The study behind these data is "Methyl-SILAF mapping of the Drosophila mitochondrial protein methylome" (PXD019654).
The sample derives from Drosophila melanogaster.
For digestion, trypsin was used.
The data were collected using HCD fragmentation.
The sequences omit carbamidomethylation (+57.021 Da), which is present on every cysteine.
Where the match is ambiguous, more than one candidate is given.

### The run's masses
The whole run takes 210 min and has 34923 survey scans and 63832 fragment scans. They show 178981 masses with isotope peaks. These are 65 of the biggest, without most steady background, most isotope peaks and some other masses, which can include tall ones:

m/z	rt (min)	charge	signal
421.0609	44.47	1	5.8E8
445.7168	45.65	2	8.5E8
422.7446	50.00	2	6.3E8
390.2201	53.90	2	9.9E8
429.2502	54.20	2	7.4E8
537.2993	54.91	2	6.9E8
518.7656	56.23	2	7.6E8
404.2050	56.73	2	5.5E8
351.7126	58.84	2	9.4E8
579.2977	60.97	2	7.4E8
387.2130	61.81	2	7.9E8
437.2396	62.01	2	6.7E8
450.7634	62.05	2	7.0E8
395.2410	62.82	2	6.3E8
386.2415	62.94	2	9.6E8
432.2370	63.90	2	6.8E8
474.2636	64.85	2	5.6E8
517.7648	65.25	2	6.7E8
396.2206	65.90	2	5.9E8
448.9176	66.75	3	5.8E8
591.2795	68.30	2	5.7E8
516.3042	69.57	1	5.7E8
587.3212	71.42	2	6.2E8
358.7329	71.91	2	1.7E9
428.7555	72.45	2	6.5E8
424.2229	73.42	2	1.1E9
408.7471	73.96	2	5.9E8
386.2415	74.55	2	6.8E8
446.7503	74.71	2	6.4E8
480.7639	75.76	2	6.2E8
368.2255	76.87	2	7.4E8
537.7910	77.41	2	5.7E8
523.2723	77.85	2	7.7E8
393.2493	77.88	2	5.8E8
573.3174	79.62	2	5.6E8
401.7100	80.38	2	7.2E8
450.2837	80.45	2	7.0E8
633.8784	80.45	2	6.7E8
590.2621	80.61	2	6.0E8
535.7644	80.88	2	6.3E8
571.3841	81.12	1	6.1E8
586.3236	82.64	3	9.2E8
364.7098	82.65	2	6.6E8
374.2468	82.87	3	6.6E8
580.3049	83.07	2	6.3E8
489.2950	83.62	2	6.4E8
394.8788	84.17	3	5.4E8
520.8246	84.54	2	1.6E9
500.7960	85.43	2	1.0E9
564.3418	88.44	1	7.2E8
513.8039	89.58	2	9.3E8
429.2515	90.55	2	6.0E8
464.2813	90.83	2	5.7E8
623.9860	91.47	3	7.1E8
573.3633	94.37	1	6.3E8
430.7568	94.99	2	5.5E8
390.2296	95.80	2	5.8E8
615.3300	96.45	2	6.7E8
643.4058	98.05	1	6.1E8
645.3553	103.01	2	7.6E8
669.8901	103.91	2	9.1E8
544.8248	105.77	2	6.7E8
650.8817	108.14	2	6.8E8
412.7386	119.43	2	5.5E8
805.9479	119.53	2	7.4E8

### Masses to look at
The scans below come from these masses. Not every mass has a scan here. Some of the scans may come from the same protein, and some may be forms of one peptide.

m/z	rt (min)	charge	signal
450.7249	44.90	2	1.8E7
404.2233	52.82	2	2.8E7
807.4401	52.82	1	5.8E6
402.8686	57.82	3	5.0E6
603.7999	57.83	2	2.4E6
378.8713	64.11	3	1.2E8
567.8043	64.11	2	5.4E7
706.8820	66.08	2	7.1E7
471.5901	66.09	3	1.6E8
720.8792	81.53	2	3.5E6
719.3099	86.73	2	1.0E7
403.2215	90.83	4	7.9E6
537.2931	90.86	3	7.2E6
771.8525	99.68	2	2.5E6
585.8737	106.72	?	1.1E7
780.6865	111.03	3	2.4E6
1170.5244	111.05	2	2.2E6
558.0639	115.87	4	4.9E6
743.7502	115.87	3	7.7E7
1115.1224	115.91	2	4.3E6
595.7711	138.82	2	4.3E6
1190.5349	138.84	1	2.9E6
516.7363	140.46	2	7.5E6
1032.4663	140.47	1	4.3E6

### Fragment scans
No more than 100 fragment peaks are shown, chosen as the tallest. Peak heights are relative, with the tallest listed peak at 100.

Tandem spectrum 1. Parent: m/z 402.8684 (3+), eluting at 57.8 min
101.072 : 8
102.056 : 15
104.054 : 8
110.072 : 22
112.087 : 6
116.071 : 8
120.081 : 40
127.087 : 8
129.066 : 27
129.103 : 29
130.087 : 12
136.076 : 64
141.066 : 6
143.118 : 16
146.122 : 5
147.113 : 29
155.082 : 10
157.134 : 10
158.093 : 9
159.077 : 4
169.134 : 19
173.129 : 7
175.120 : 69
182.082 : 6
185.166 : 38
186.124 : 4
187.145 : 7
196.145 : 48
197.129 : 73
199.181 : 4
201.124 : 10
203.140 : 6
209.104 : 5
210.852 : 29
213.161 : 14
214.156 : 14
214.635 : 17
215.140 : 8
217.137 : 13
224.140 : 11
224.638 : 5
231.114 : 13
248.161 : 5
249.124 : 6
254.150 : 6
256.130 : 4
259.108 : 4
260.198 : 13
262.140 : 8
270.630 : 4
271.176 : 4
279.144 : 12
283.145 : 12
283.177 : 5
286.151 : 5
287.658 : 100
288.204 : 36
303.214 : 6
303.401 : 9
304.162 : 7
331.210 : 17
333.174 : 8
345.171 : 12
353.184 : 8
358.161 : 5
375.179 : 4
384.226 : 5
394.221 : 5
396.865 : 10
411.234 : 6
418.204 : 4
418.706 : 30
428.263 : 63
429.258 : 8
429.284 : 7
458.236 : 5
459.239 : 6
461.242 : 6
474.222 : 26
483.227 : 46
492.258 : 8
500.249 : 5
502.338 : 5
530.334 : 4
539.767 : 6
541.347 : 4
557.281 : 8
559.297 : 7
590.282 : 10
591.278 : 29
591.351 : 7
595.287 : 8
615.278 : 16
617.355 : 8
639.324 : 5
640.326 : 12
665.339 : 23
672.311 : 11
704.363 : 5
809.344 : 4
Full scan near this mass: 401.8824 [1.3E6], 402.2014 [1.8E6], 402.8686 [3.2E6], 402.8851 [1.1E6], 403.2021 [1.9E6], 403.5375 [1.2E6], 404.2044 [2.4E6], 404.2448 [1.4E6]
Sequence: QIEFDNRER
How sure: 0.99
Protein: NADH dehydrogenase [ubiquinone] iron-sulfur protein 4, mitochondrial (ND-18, Q9VWI0)
Explained peaks: 287.658 [y4(2+)], 175.120 [y1], 483.227 [y7(2+)], 120.081 [imm. F], 418.706 [y6(2+)], 474.222 [y7-18(2+)], 615.278 [b5-18], 102.056 [imm. E], 214.156 [a2], 279.144 [y4-17(2+)], 345.171 [y5(2+)], 224.140 [b2-18], 672.311 [y5-17], 396.865 [precursor-18(3+)], 158.093 [y1-17], 353.184 [b3-18], 101.072 [a1], 557.281 [y4-17], 304.162 [y2], 112.087 [imm. R-17], 539.767 [y8(2+)], 500.249 [b4-18], 286.151 [y2-18]

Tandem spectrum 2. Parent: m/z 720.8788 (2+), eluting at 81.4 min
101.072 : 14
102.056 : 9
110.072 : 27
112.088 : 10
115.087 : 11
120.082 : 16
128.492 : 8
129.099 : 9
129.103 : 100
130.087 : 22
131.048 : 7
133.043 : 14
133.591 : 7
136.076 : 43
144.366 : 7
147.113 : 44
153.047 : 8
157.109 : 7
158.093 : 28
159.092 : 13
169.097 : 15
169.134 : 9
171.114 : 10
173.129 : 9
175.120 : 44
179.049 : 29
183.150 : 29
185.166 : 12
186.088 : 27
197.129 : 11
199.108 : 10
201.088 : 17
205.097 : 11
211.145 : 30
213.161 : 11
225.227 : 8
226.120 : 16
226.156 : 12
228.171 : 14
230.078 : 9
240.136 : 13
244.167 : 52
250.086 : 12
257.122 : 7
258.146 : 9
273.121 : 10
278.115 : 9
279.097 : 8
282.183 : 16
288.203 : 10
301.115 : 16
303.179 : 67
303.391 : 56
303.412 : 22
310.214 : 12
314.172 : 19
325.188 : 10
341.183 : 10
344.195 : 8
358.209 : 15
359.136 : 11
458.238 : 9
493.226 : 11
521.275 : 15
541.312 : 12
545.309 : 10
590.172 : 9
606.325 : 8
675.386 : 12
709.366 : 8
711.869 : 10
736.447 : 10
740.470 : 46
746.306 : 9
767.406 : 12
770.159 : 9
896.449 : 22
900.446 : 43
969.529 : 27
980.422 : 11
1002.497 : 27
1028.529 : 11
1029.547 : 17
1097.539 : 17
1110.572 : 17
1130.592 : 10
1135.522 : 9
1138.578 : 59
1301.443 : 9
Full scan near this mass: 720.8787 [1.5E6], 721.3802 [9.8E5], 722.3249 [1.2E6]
Sequence: [+27.9949]-TALARPEELEQR
How sure: 0.70
Protein: NADH dehydrogenase [ubiquinone] iron-sulfur protein 4, mitochondrial (ND-18, Q9VWI0), if the peptide is right
Explained peaks: 303.179 [y2], 1138.578 [b10], 175.120 [y1], 900.446 [y7], 158.093 [y1-17], 896.449 [b8], 314.172 [b3], 201.088 [b2], 101.072 [imm. Q], 541.312 [b5], 767.406 [b7], 545.309 [y4], 112.088 [imm. R-17], 711.869 [precursor-18(2+)], 102.056 [a1], 157.109 [y1-18]

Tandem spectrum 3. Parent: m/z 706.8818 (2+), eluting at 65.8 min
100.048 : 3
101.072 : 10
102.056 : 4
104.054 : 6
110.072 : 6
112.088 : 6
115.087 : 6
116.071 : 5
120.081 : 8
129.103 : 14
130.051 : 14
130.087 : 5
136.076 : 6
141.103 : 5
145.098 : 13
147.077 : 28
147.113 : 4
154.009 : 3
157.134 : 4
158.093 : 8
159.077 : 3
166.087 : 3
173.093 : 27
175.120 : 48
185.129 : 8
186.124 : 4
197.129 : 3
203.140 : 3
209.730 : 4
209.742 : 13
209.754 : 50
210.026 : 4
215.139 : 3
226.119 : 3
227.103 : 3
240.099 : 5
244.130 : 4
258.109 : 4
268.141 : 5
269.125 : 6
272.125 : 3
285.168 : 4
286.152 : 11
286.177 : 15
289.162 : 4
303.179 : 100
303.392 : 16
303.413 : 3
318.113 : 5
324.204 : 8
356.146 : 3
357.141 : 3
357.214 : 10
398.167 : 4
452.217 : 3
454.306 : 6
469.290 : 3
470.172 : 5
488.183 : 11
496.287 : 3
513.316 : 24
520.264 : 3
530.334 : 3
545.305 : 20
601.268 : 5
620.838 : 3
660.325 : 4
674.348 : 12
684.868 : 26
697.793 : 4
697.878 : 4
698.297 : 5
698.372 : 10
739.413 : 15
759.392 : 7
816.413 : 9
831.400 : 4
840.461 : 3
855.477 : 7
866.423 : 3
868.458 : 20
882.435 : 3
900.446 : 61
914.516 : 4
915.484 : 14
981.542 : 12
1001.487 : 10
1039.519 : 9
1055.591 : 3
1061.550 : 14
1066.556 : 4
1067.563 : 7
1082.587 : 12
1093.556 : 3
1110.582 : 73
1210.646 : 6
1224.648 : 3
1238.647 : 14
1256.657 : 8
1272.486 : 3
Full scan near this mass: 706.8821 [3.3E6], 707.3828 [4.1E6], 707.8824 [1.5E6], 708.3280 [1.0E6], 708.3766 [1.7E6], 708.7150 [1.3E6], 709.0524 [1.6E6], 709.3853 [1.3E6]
Sequence: TALARPEELEQR
How sure: 0.99
Protein: NADH dehydrogenase [ubiquinone] iron-sulfur protein 4, mitochondrial (ND-18, Q9VWI0)
Explained peaks: 303.179 [y2], 1110.582 [b10], 900.446 [y7], 175.120 [y1], 173.093 [b2], 513.316 [b5], 545.305 [y4], 868.458 [b8], 739.413 [b7], 286.177 [b3], 1238.647 [b11], 145.098 [a2], 981.542 [b9], 674.348 [y5], 1082.587 [a10], 286.152 [y2-17], 101.072 [imm. Q], 357.214 [b4], 698.372 [precursor-17(2+)], 1039.519 [y8-17], 185.129 [int. AL], 158.093 [y1-17], 1210.646 [a11], 112.088 [imm. R-17], 240.099 [int. EQ-18], 697.878 [precursor-18(2+)], 102.056 [imm. E], 157.134 [int. AL-28], 258.109 [int. EQ], 285.168 [y2-18], 1093.556 [b10-17], 496.287 [b5-17], 882.435 [y7-18], 227.103 [int. PE], 840.461 [a8], 620.838 [y10(2+)], 520.264 [y8-17(2+)], 356.146 [int. PEE]

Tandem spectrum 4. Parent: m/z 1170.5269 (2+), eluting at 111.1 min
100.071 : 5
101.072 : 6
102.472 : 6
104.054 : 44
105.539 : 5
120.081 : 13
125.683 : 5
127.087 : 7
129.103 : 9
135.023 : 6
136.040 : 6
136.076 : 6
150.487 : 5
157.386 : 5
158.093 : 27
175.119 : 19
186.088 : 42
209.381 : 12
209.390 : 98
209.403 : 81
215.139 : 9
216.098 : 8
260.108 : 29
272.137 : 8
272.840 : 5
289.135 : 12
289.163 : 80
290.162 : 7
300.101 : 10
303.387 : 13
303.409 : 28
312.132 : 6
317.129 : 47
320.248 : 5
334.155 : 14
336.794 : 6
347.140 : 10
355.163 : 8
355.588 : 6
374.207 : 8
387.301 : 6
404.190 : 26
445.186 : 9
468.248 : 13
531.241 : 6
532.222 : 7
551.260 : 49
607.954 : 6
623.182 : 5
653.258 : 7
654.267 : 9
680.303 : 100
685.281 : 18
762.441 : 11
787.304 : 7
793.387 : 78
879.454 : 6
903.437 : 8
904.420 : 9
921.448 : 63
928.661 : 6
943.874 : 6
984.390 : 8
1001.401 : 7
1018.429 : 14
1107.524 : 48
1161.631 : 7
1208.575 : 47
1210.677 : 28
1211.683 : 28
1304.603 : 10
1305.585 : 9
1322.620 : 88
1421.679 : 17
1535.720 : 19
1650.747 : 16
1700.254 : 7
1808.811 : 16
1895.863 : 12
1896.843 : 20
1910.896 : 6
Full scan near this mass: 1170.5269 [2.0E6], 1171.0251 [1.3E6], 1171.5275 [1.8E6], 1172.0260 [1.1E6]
Sequence: NAMQSGTDNVNTWQIEFDNR
How sure: 0.99
Protein: NADH dehydrogenase [ubiquinone] iron-sulfur protein 4, mitochondrial (ND-18, Q9VWI0)
Explained peaks: 680.303 [y5], 1322.620 [y10], 289.163 [y2], 793.387 [y6], 921.448 [y7], 551.260 [y4], 1107.524 [y8], 317.129 [b3], 1208.575 [y9], 104.054 [imm. M], 186.088 [b2], 260.108 [int. MQ], 158.093 [a2], 404.190 [y3], 175.119 [y1], 1535.720 [y12], 1421.679 [y11], 1650.747 [y13], 1808.811 [y15], 1018.429 [b10], 120.081 [imm. F], 289.135 [a3], 1895.863 [y16], 1304.603 [y10-18], 300.101 [b3-17], 347.140 [int. MQS], 445.186 [b4], 1305.585 [y10-17], 904.420 [y7-17], 903.437 [y7-18], 272.137 [y2-17], 216.098 [int. QS], 787.304 [b8-18], 1001.401 [b10-17], 532.222 [b5], 101.072 [imm. Q]

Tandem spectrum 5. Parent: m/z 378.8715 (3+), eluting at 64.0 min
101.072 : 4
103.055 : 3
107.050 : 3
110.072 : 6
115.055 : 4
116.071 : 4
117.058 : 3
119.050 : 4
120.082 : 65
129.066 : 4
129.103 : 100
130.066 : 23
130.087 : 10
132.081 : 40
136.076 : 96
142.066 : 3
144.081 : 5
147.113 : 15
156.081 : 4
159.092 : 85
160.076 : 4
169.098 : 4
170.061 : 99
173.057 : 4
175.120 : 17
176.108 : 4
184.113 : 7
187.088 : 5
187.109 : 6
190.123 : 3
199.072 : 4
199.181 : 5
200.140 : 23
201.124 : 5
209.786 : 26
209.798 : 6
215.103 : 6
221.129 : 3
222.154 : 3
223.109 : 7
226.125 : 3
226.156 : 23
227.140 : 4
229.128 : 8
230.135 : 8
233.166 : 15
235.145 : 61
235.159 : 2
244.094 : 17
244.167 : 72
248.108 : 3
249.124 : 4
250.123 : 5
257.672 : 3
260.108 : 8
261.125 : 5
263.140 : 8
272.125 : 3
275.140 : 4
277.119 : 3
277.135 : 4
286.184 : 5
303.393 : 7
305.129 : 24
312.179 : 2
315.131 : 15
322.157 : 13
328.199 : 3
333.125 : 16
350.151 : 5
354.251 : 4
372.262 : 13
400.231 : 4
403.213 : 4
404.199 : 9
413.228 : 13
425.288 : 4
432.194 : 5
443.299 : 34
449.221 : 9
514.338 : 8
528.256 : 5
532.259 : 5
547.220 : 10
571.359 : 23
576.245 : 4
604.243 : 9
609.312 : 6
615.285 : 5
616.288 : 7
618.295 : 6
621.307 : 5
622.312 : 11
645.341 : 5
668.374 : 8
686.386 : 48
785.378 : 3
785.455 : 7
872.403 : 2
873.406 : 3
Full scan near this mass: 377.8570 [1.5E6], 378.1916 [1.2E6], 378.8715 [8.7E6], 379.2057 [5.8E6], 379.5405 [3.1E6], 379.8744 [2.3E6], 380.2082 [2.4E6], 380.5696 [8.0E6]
Sequence: WYVDGAAKPK
How sure: 0.99
Protein: NADH dehydrogenase [ubiquinone] iron-sulfur protein 4, mitochondrial (ND-18, Q9VWI0)
Explained peaks: 129.103 [y1-18], 136.076 [imm. Y], 159.092 [imm. W], 244.167 [y2], 686.386 [y7], 443.299 [y4], 226.156 [y2-18], 571.359 [y6], 244.094 [int. DGA], 315.131 [int. DGAA], 147.113 [y1], 372.262 [y3], 322.157 [a2], 130.087 [y1-17], 449.221 [b3], 514.338 [y5], 668.374 [y7-18], 785.455 [y8], 350.151 [b2], 286.184 [y6(2+)], 227.140 [y2-17], 425.288 [y4-18], 354.251 [y3-18], 257.672 [y5(2+)], 328.199 [int. GAAK], 272.125 [int. VDG], 222.154 [y4(2+)]

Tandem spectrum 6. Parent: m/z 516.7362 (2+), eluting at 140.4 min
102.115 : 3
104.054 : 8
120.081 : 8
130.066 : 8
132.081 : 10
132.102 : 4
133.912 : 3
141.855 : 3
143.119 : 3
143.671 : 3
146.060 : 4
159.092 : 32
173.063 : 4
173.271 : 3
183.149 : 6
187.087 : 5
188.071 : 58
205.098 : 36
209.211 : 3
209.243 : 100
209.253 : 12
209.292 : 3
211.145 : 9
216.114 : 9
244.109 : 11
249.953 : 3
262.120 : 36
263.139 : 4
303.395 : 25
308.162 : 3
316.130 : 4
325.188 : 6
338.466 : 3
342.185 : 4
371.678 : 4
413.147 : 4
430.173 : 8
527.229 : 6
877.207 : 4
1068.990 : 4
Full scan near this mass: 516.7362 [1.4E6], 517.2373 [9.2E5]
Sequence: WENPLMGW
How sure: 0.99
Protein: NADH dehydrogenase [ubiquinone] iron-sulfur protein 4, mitochondrial (ND-18, Q9VWI0)
Explained peaks: 205.098 [y1], 262.120 [y2], 159.092 [imm. W], 244.109 [y2-18], 430.173 [b3], 104.054 [imm. M], 325.188 [int. NPL], 527.229 [b4], 187.087 [y1-18], 316.130 [b2], 413.147 [b3-17], 342.185 [int. PLM]

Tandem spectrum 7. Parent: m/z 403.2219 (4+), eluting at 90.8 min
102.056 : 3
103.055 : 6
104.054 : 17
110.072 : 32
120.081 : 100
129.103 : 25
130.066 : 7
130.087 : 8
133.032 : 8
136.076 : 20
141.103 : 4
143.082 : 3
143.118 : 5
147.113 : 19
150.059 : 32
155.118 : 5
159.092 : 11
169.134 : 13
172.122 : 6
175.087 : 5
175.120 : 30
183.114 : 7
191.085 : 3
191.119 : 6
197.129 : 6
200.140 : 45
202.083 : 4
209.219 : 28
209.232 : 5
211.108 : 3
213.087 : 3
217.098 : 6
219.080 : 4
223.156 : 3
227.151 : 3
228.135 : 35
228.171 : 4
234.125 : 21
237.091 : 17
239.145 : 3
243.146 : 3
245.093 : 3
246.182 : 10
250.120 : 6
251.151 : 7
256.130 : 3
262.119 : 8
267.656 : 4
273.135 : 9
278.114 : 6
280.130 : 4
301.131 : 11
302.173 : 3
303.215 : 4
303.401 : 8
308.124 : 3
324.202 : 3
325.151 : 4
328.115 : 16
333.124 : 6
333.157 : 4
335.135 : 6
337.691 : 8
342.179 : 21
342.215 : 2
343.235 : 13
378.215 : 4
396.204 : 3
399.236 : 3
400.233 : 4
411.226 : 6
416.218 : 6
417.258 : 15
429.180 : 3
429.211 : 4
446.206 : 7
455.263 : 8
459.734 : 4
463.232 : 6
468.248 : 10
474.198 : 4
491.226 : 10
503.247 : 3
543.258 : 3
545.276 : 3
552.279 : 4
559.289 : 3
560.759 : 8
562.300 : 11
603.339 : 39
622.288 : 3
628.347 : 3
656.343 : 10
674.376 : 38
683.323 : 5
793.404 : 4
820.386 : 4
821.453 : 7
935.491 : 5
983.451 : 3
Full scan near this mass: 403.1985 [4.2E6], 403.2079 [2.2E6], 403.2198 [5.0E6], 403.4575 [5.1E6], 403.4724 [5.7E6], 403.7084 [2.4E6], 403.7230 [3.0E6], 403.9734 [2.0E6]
Sequence: VKNYGINFAWNKR
How sure: 0.99
Protein: NADH dehydrogenase [ubiquinone] iron-sulfur protein 4, mitochondrial (ND-18, Q9VWI0)
Explained peaks: 120.081 [imm. F], 603.339 [y4], 674.376 [y5], 175.120 [y1], 136.076 [imm. Y], 417.258 [y3], 159.092 [imm. W], 562.300 [b5], 468.248 [y7(2+)], 337.691 [y5(2+)], 821.453 [y6], 463.232 [int. KNYG], 411.226 [y6(2+)], 335.135 [int. NYG], 935.491 [y7], 459.734 [y7-17(2+)], 333.157 [int. NFA], 303.215 [y2], 400.233 [y3-17], 228.171 [b2], 545.276 [b5-17], 324.202 [b3-18], 302.173 [y4(2+)], 342.215 [b3]

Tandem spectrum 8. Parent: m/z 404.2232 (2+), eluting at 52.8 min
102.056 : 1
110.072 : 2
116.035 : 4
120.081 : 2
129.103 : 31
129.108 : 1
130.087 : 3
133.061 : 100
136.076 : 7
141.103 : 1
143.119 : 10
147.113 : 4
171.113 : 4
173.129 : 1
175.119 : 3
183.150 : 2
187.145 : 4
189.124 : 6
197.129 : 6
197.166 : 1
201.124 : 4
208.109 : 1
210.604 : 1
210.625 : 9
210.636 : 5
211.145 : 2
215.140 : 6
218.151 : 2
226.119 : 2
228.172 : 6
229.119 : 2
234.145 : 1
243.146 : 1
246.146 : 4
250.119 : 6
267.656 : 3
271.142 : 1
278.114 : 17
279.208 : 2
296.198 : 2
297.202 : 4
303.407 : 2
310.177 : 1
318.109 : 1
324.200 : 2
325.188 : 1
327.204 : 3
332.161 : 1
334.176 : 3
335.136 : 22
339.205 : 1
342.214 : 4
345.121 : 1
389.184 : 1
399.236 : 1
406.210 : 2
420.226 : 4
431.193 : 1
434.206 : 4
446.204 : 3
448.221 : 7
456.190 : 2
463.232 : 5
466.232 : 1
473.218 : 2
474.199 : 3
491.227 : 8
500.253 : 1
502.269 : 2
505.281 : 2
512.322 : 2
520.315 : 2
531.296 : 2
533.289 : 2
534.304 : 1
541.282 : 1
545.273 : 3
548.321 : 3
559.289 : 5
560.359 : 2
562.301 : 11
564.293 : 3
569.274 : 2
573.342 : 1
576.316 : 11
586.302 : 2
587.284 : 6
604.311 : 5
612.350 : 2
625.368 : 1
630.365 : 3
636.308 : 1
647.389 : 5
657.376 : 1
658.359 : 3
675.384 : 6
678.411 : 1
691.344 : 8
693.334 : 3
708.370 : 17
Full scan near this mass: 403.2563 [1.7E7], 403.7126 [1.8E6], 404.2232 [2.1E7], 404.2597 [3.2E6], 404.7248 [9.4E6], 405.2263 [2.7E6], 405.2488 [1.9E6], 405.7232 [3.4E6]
Relative to scan 7, the neutral mass is about 802.43 Da lighter. Shared peaks include that scan's b2, b3 and b5. Moved by the same mass: that scan's y7 to 133.061 (y1 here).
Sequence: VKNYGIN
How sure: 0.98
Protein: NADH dehydrogenase [ubiquinone] iron-sulfur protein 4, mitochondrial (ND-18, Q9VWI0)
Explained peaks: 133.061 [y1], 335.136 [int. NYG], 708.370 [y6], 562.301 [b5], 691.344 [y6-17], 136.076 [imm. Y], 448.221 [y4-18], 675.384 [b6], 228.172 [b2], 463.232 [int. KNYG], 647.389 [a6], 246.146 [y2], 116.035 [y1-17], 342.214 [b3], 658.359 [b6-17], 334.176 [int. YGI], 545.273 [b5-17], 229.119 [y2-17], 406.210 [int. KNY], 505.281 [b4], 211.145 [b2-17], 657.376 [b6-18], 325.188 [b3-17], 466.232 [y4], 534.304 [a5]

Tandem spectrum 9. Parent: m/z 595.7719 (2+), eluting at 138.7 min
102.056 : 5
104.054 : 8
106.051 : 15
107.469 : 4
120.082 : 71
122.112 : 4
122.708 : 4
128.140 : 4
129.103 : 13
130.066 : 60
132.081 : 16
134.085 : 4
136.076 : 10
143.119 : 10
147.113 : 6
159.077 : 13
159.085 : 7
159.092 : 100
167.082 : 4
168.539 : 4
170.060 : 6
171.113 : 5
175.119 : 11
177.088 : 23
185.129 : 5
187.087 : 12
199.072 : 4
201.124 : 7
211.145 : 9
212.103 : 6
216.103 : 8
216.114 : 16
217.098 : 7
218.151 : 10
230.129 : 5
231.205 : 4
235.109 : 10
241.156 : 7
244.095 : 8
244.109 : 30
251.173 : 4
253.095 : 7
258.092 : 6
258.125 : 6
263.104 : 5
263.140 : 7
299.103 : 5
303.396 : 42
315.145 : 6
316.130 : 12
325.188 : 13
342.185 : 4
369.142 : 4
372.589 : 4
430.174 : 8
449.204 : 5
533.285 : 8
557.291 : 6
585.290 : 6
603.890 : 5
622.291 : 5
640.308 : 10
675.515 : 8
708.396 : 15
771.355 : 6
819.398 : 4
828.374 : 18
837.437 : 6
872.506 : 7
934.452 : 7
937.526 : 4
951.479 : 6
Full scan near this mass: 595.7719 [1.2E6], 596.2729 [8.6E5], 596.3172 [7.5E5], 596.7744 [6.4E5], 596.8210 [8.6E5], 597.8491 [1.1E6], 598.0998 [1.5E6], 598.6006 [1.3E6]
Sequence: WENPLMGWAS
How sure: 0.99
Protein: NADH dehydrogenase [ubiquinone] iron-sulfur protein 4, mitochondrial (ND-18, Q9VWI0)
Explained peaks: 159.092 [imm. W], 177.088 [y2], 828.374 [b7], 106.051 [y1], 159.077 [y2-18], 325.188 [int. NPL], 316.130 [b2], 640.308 [b5], 430.174 [b3], 104.054 [imm. M], 315.145 [int. GWA], 771.355 [b6], 585.290 [int. PLMGW], 102.056 [imm. E], 342.185 [int. PLM]

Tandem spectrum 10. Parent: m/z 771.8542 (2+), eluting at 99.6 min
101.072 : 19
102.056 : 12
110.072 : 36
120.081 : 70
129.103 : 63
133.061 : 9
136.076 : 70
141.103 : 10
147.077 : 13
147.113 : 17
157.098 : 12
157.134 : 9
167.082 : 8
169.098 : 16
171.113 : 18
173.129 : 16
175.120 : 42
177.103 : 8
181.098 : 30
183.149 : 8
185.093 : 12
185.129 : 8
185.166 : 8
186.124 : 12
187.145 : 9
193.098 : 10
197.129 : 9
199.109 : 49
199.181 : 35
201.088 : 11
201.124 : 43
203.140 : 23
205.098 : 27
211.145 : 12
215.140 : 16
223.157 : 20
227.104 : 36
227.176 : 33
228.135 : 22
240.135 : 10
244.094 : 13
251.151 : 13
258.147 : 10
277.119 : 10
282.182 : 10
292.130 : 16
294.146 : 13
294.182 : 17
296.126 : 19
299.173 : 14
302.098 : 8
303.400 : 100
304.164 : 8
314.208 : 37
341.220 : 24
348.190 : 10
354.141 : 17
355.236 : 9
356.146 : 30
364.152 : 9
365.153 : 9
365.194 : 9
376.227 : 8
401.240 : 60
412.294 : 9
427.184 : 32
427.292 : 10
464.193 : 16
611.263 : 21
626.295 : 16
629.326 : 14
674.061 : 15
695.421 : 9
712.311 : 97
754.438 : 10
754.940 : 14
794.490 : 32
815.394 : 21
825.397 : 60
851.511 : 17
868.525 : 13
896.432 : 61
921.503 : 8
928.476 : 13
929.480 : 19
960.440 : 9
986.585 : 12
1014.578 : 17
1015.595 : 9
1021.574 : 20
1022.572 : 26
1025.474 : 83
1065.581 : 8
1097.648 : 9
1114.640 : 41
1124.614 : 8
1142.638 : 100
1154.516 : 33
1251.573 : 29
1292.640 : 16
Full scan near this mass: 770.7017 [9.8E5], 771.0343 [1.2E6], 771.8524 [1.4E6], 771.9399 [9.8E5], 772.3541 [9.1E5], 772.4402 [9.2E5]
Sequence: FGSPEEAITFCER
How sure: 0.99
Protein: NADH dehydrogenase [ubiquinone] iron-sulfur protein 4, mitochondrial (ND-18, Q9VWI0)
Explained peaks: 712.311 [y5], 1025.474 [y8], 120.081 [imm. F], 896.432 [y7], 825.397 [y6], 175.120 [y1], 1154.516 [y9], 427.184 [int. PEEA], 356.146 [int. PEE], 1251.573 [y10], 205.098 [b2], 611.263 [y4], 626.295 [y10(2+)], 292.130 [b3], 464.193 [y3], 102.056 [imm. E], 304.164 [y2], 177.103 [a2]

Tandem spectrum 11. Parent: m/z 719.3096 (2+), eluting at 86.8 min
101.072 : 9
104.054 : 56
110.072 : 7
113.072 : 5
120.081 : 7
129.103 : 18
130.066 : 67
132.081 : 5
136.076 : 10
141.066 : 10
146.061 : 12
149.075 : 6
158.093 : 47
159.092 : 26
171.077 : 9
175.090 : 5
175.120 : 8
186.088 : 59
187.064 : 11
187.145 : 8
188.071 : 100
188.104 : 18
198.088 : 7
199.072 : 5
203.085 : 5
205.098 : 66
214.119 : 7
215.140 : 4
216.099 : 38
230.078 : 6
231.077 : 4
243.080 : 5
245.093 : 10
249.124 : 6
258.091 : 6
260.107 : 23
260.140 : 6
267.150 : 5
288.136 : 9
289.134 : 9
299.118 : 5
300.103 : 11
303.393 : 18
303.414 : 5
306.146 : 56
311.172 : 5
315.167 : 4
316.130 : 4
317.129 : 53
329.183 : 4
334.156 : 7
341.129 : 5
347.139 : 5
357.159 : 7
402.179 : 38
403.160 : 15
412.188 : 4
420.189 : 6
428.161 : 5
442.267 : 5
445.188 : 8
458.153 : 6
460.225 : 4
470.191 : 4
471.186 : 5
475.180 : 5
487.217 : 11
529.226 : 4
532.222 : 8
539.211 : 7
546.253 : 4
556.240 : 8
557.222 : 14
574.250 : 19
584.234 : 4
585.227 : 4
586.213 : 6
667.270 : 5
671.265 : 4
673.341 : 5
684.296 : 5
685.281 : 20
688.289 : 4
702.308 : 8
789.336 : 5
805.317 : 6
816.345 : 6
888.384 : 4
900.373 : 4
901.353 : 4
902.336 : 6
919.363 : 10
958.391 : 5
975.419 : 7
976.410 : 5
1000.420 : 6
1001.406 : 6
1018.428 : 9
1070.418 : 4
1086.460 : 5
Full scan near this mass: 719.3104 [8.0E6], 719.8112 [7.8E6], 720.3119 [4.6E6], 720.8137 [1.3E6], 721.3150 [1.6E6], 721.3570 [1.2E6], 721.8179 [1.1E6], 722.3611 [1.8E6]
Compared with scan 4, this peptide measures about 902.43 Da lighter. Shared peaks include that scan's b2, b3, b4, b5 and b10. Moved by the same mass: scan 4's y9 to 306.146 (y2 here), y10 to 420.189 (y3 here).
Sequence: NAMQSGTDNVNTW
How sure: 0.99
Protein: NADH dehydrogenase [ubiquinone] iron-sulfur protein 4, mitochondrial (ND-18, Q9VWI0)
Explained peaks: 205.098 [y1], 186.088 [b2], 104.054 [imm. M], 306.146 [y2], 317.129 [b3], 158.093 [a2], 216.099 [int. QS], 402.179 [y3-18], 159.092 [imm. W], 260.107 [int. MQ], 188.104 [int. QS-28], 403.160 [y3-17], 300.103 [b3-17], 919.363 [b9], 1018.428 [b10], 288.136 [y2-18], 289.134 [a3], 101.072 [imm. Q], 445.188 [b4], 532.222 [b5], 214.119 [int. NV], 198.088 [int. QS-18], 975.419 [y9-18], 420.189 [y3], 902.336 [b9-17], 805.317 [b8], 1001.406 [b10-17], 1000.420 [b10-18], 230.078 [int. DN], 299.118 [b3-18], 347.139 [int. MQS], 175.090 [int. AM-28], 976.410 [y9-17], 203.085 [int. AM], 428.161 [b4-17], 315.167 [int. VNT], 901.353 [b9-18], 888.384 [y8-18]

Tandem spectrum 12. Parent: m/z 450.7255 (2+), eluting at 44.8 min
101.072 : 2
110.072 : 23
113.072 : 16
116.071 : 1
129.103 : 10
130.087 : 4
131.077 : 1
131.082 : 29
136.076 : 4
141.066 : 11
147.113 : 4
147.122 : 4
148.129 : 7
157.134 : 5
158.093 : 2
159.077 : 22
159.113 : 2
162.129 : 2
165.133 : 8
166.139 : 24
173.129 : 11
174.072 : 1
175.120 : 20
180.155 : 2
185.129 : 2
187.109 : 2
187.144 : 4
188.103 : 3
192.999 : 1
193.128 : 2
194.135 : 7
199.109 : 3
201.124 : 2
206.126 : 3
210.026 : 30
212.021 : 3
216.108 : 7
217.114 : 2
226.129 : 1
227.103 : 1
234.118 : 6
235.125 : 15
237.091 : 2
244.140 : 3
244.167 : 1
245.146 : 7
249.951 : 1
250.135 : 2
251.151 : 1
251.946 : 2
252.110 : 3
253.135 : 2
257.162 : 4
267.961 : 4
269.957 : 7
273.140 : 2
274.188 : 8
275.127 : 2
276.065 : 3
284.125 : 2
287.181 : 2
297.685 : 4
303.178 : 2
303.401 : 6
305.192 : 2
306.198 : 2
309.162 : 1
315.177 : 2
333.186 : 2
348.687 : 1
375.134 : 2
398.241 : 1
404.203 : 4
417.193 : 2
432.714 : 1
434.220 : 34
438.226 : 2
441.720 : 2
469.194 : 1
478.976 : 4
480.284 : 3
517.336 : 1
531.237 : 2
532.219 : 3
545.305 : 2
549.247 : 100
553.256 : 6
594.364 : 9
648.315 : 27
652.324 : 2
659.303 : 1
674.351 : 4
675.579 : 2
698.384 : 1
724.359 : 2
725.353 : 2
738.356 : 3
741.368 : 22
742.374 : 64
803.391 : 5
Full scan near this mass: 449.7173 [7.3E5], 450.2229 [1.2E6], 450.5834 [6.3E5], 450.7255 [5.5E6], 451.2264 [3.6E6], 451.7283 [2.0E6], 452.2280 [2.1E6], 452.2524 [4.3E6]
Compared with scan 3, the neutral mass is about 512.31 Da lighter. The peaks in common include that scan's y1, y2, y4 and y5. Shifted by that mass: scan 3's b7 to 227.103 (b2 here).
Sequence: PEELEQR
How sure: 0.75
Protein: NADH dehydrogenase [ubiquinone] iron-sulfur protein 4, mitochondrial (ND-18, Q9VWI0) (or a close relative), if the peptide is right
Explained peaks: 175.120 [y1], 803.391 [y6], 674.351 [y5], 199.109 [a2], 441.720 [precursor-18(2+)], 545.305 [y4], 303.178 [y2], 158.093 [y1-17], 101.072 [imm. Q], 227.103 [b2]

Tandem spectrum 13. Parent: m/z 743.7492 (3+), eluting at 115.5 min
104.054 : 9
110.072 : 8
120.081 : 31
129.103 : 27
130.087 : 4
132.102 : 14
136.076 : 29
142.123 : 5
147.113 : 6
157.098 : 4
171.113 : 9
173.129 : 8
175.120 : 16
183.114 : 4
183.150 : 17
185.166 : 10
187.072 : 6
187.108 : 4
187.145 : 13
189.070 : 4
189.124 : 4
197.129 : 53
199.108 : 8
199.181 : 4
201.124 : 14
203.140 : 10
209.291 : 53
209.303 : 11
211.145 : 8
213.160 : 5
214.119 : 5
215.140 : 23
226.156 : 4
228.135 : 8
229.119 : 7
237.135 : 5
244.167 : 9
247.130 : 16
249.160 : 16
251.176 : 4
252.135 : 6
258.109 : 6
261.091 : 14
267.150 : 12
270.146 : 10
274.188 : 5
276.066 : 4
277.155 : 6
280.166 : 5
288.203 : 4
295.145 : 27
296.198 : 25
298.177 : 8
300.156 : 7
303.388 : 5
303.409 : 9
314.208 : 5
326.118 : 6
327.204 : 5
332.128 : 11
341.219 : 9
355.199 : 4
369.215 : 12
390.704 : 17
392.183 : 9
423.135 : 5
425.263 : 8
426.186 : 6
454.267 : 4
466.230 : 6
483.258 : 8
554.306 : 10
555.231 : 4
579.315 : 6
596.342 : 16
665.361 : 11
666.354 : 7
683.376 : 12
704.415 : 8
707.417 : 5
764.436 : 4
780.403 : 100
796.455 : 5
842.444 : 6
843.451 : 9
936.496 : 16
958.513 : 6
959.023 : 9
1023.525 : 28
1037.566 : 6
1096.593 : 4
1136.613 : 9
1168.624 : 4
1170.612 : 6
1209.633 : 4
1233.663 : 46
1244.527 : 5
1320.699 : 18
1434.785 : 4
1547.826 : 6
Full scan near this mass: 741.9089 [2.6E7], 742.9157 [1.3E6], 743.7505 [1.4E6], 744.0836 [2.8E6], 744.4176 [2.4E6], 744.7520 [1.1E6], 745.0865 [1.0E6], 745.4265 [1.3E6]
Sequence: ITVPTAVNLSPISGVPEEHIR
How sure: 0.99
Protein: NADH dehydrogenase [ubiquinone] iron-sulfur protein 4, mitochondrial (ND-18, Q9VWI0)
Explained peaks: 780.403 [y6], 197.129 [b2-18], 1233.663 [y11], 1023.525 [y9], 296.198 [b3-18], 215.140 [b2], 1320.699 [y12], 390.704 [y6(2+)], 936.496 [y8], 175.120 [y1], 596.342 [int. PTAVNL], 187.145 [a2], 369.215 [int. VPTA], 270.146 [int. PTA], 554.306 [y4], 1136.613 [y10], 425.263 [y3], 298.177 [int. TVP], 483.258 [int. PTAVN], 110.072 [imm. H], 252.135 [int. PTA-18], 958.513 [y18(2+)], 1547.826 [y14], 314.208 [b3], 280.166 [int. TVP-18], 796.455 [b8], 327.204 [int. VNL], 355.199 [int. PISG], 288.203 [y2], 454.267 [int. PISGV]

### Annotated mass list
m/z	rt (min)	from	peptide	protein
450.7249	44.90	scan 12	PEELEQR (uncertain)	ND-18 (or a close relative), if the peptide is right
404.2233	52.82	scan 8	VKNYGIN	ND-18
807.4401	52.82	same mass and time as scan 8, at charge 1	VKNYGIN	ND-18
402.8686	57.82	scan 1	QIEFDNRER	ND-18
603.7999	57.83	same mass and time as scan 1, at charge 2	QIEFDNRER	ND-18
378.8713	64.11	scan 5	WYVDGAAKPK	ND-18
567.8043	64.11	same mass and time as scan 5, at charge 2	WYVDGAAKPK	ND-18
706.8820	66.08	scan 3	TALARPEELEQR	ND-18
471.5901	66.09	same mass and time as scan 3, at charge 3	TALARPEELEQR	ND-18
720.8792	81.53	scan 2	[+27.9949]-TALARPEELEQR (uncertain)	ND-18, if the peptide is right
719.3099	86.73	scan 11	NAMQSGTDNVNTW	ND-18
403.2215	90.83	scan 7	VKNYGINFAWNKR	ND-18
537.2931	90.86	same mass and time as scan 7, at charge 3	VKNYGINFAWNKR	ND-18
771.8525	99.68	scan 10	FGSPEEAITFCER	ND-18
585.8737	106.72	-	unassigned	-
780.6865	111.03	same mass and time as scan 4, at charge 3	NAMQSGTDNVNTWQIEFDNR	ND-18
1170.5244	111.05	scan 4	NAMQSGTDNVNTWQIEFDNR	ND-18
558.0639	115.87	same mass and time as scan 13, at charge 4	ITVPTAVNLSPISGVPEEHIR	ND-18
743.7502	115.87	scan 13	ITVPTAVNLSPISGVPEEHIR	ND-18
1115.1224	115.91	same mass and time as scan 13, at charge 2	ITVPTAVNLSPISGVPEEHIR	ND-18
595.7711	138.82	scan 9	WENPLMGWAS	ND-18
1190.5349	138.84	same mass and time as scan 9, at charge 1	WENPLMGWAS	ND-18
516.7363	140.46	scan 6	WENPLMGW	ND-18
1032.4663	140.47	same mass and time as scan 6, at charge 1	WENPLMGW	ND-18

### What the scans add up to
- Scans 1, 3, 4, 5, 6, 7, 8, 9, 10, 11 and 13: 11 peptides of NADH dehydrogenase [ubiquinone] iron-sulfur protein 4, mitochondrial (ND-18, Q9VWI0). These scans cover residues 42-53, 60-80, 92-123, 135-147, 152-161 and 165-177 of its 183 residues. Scans 2 and 12 may belong here too.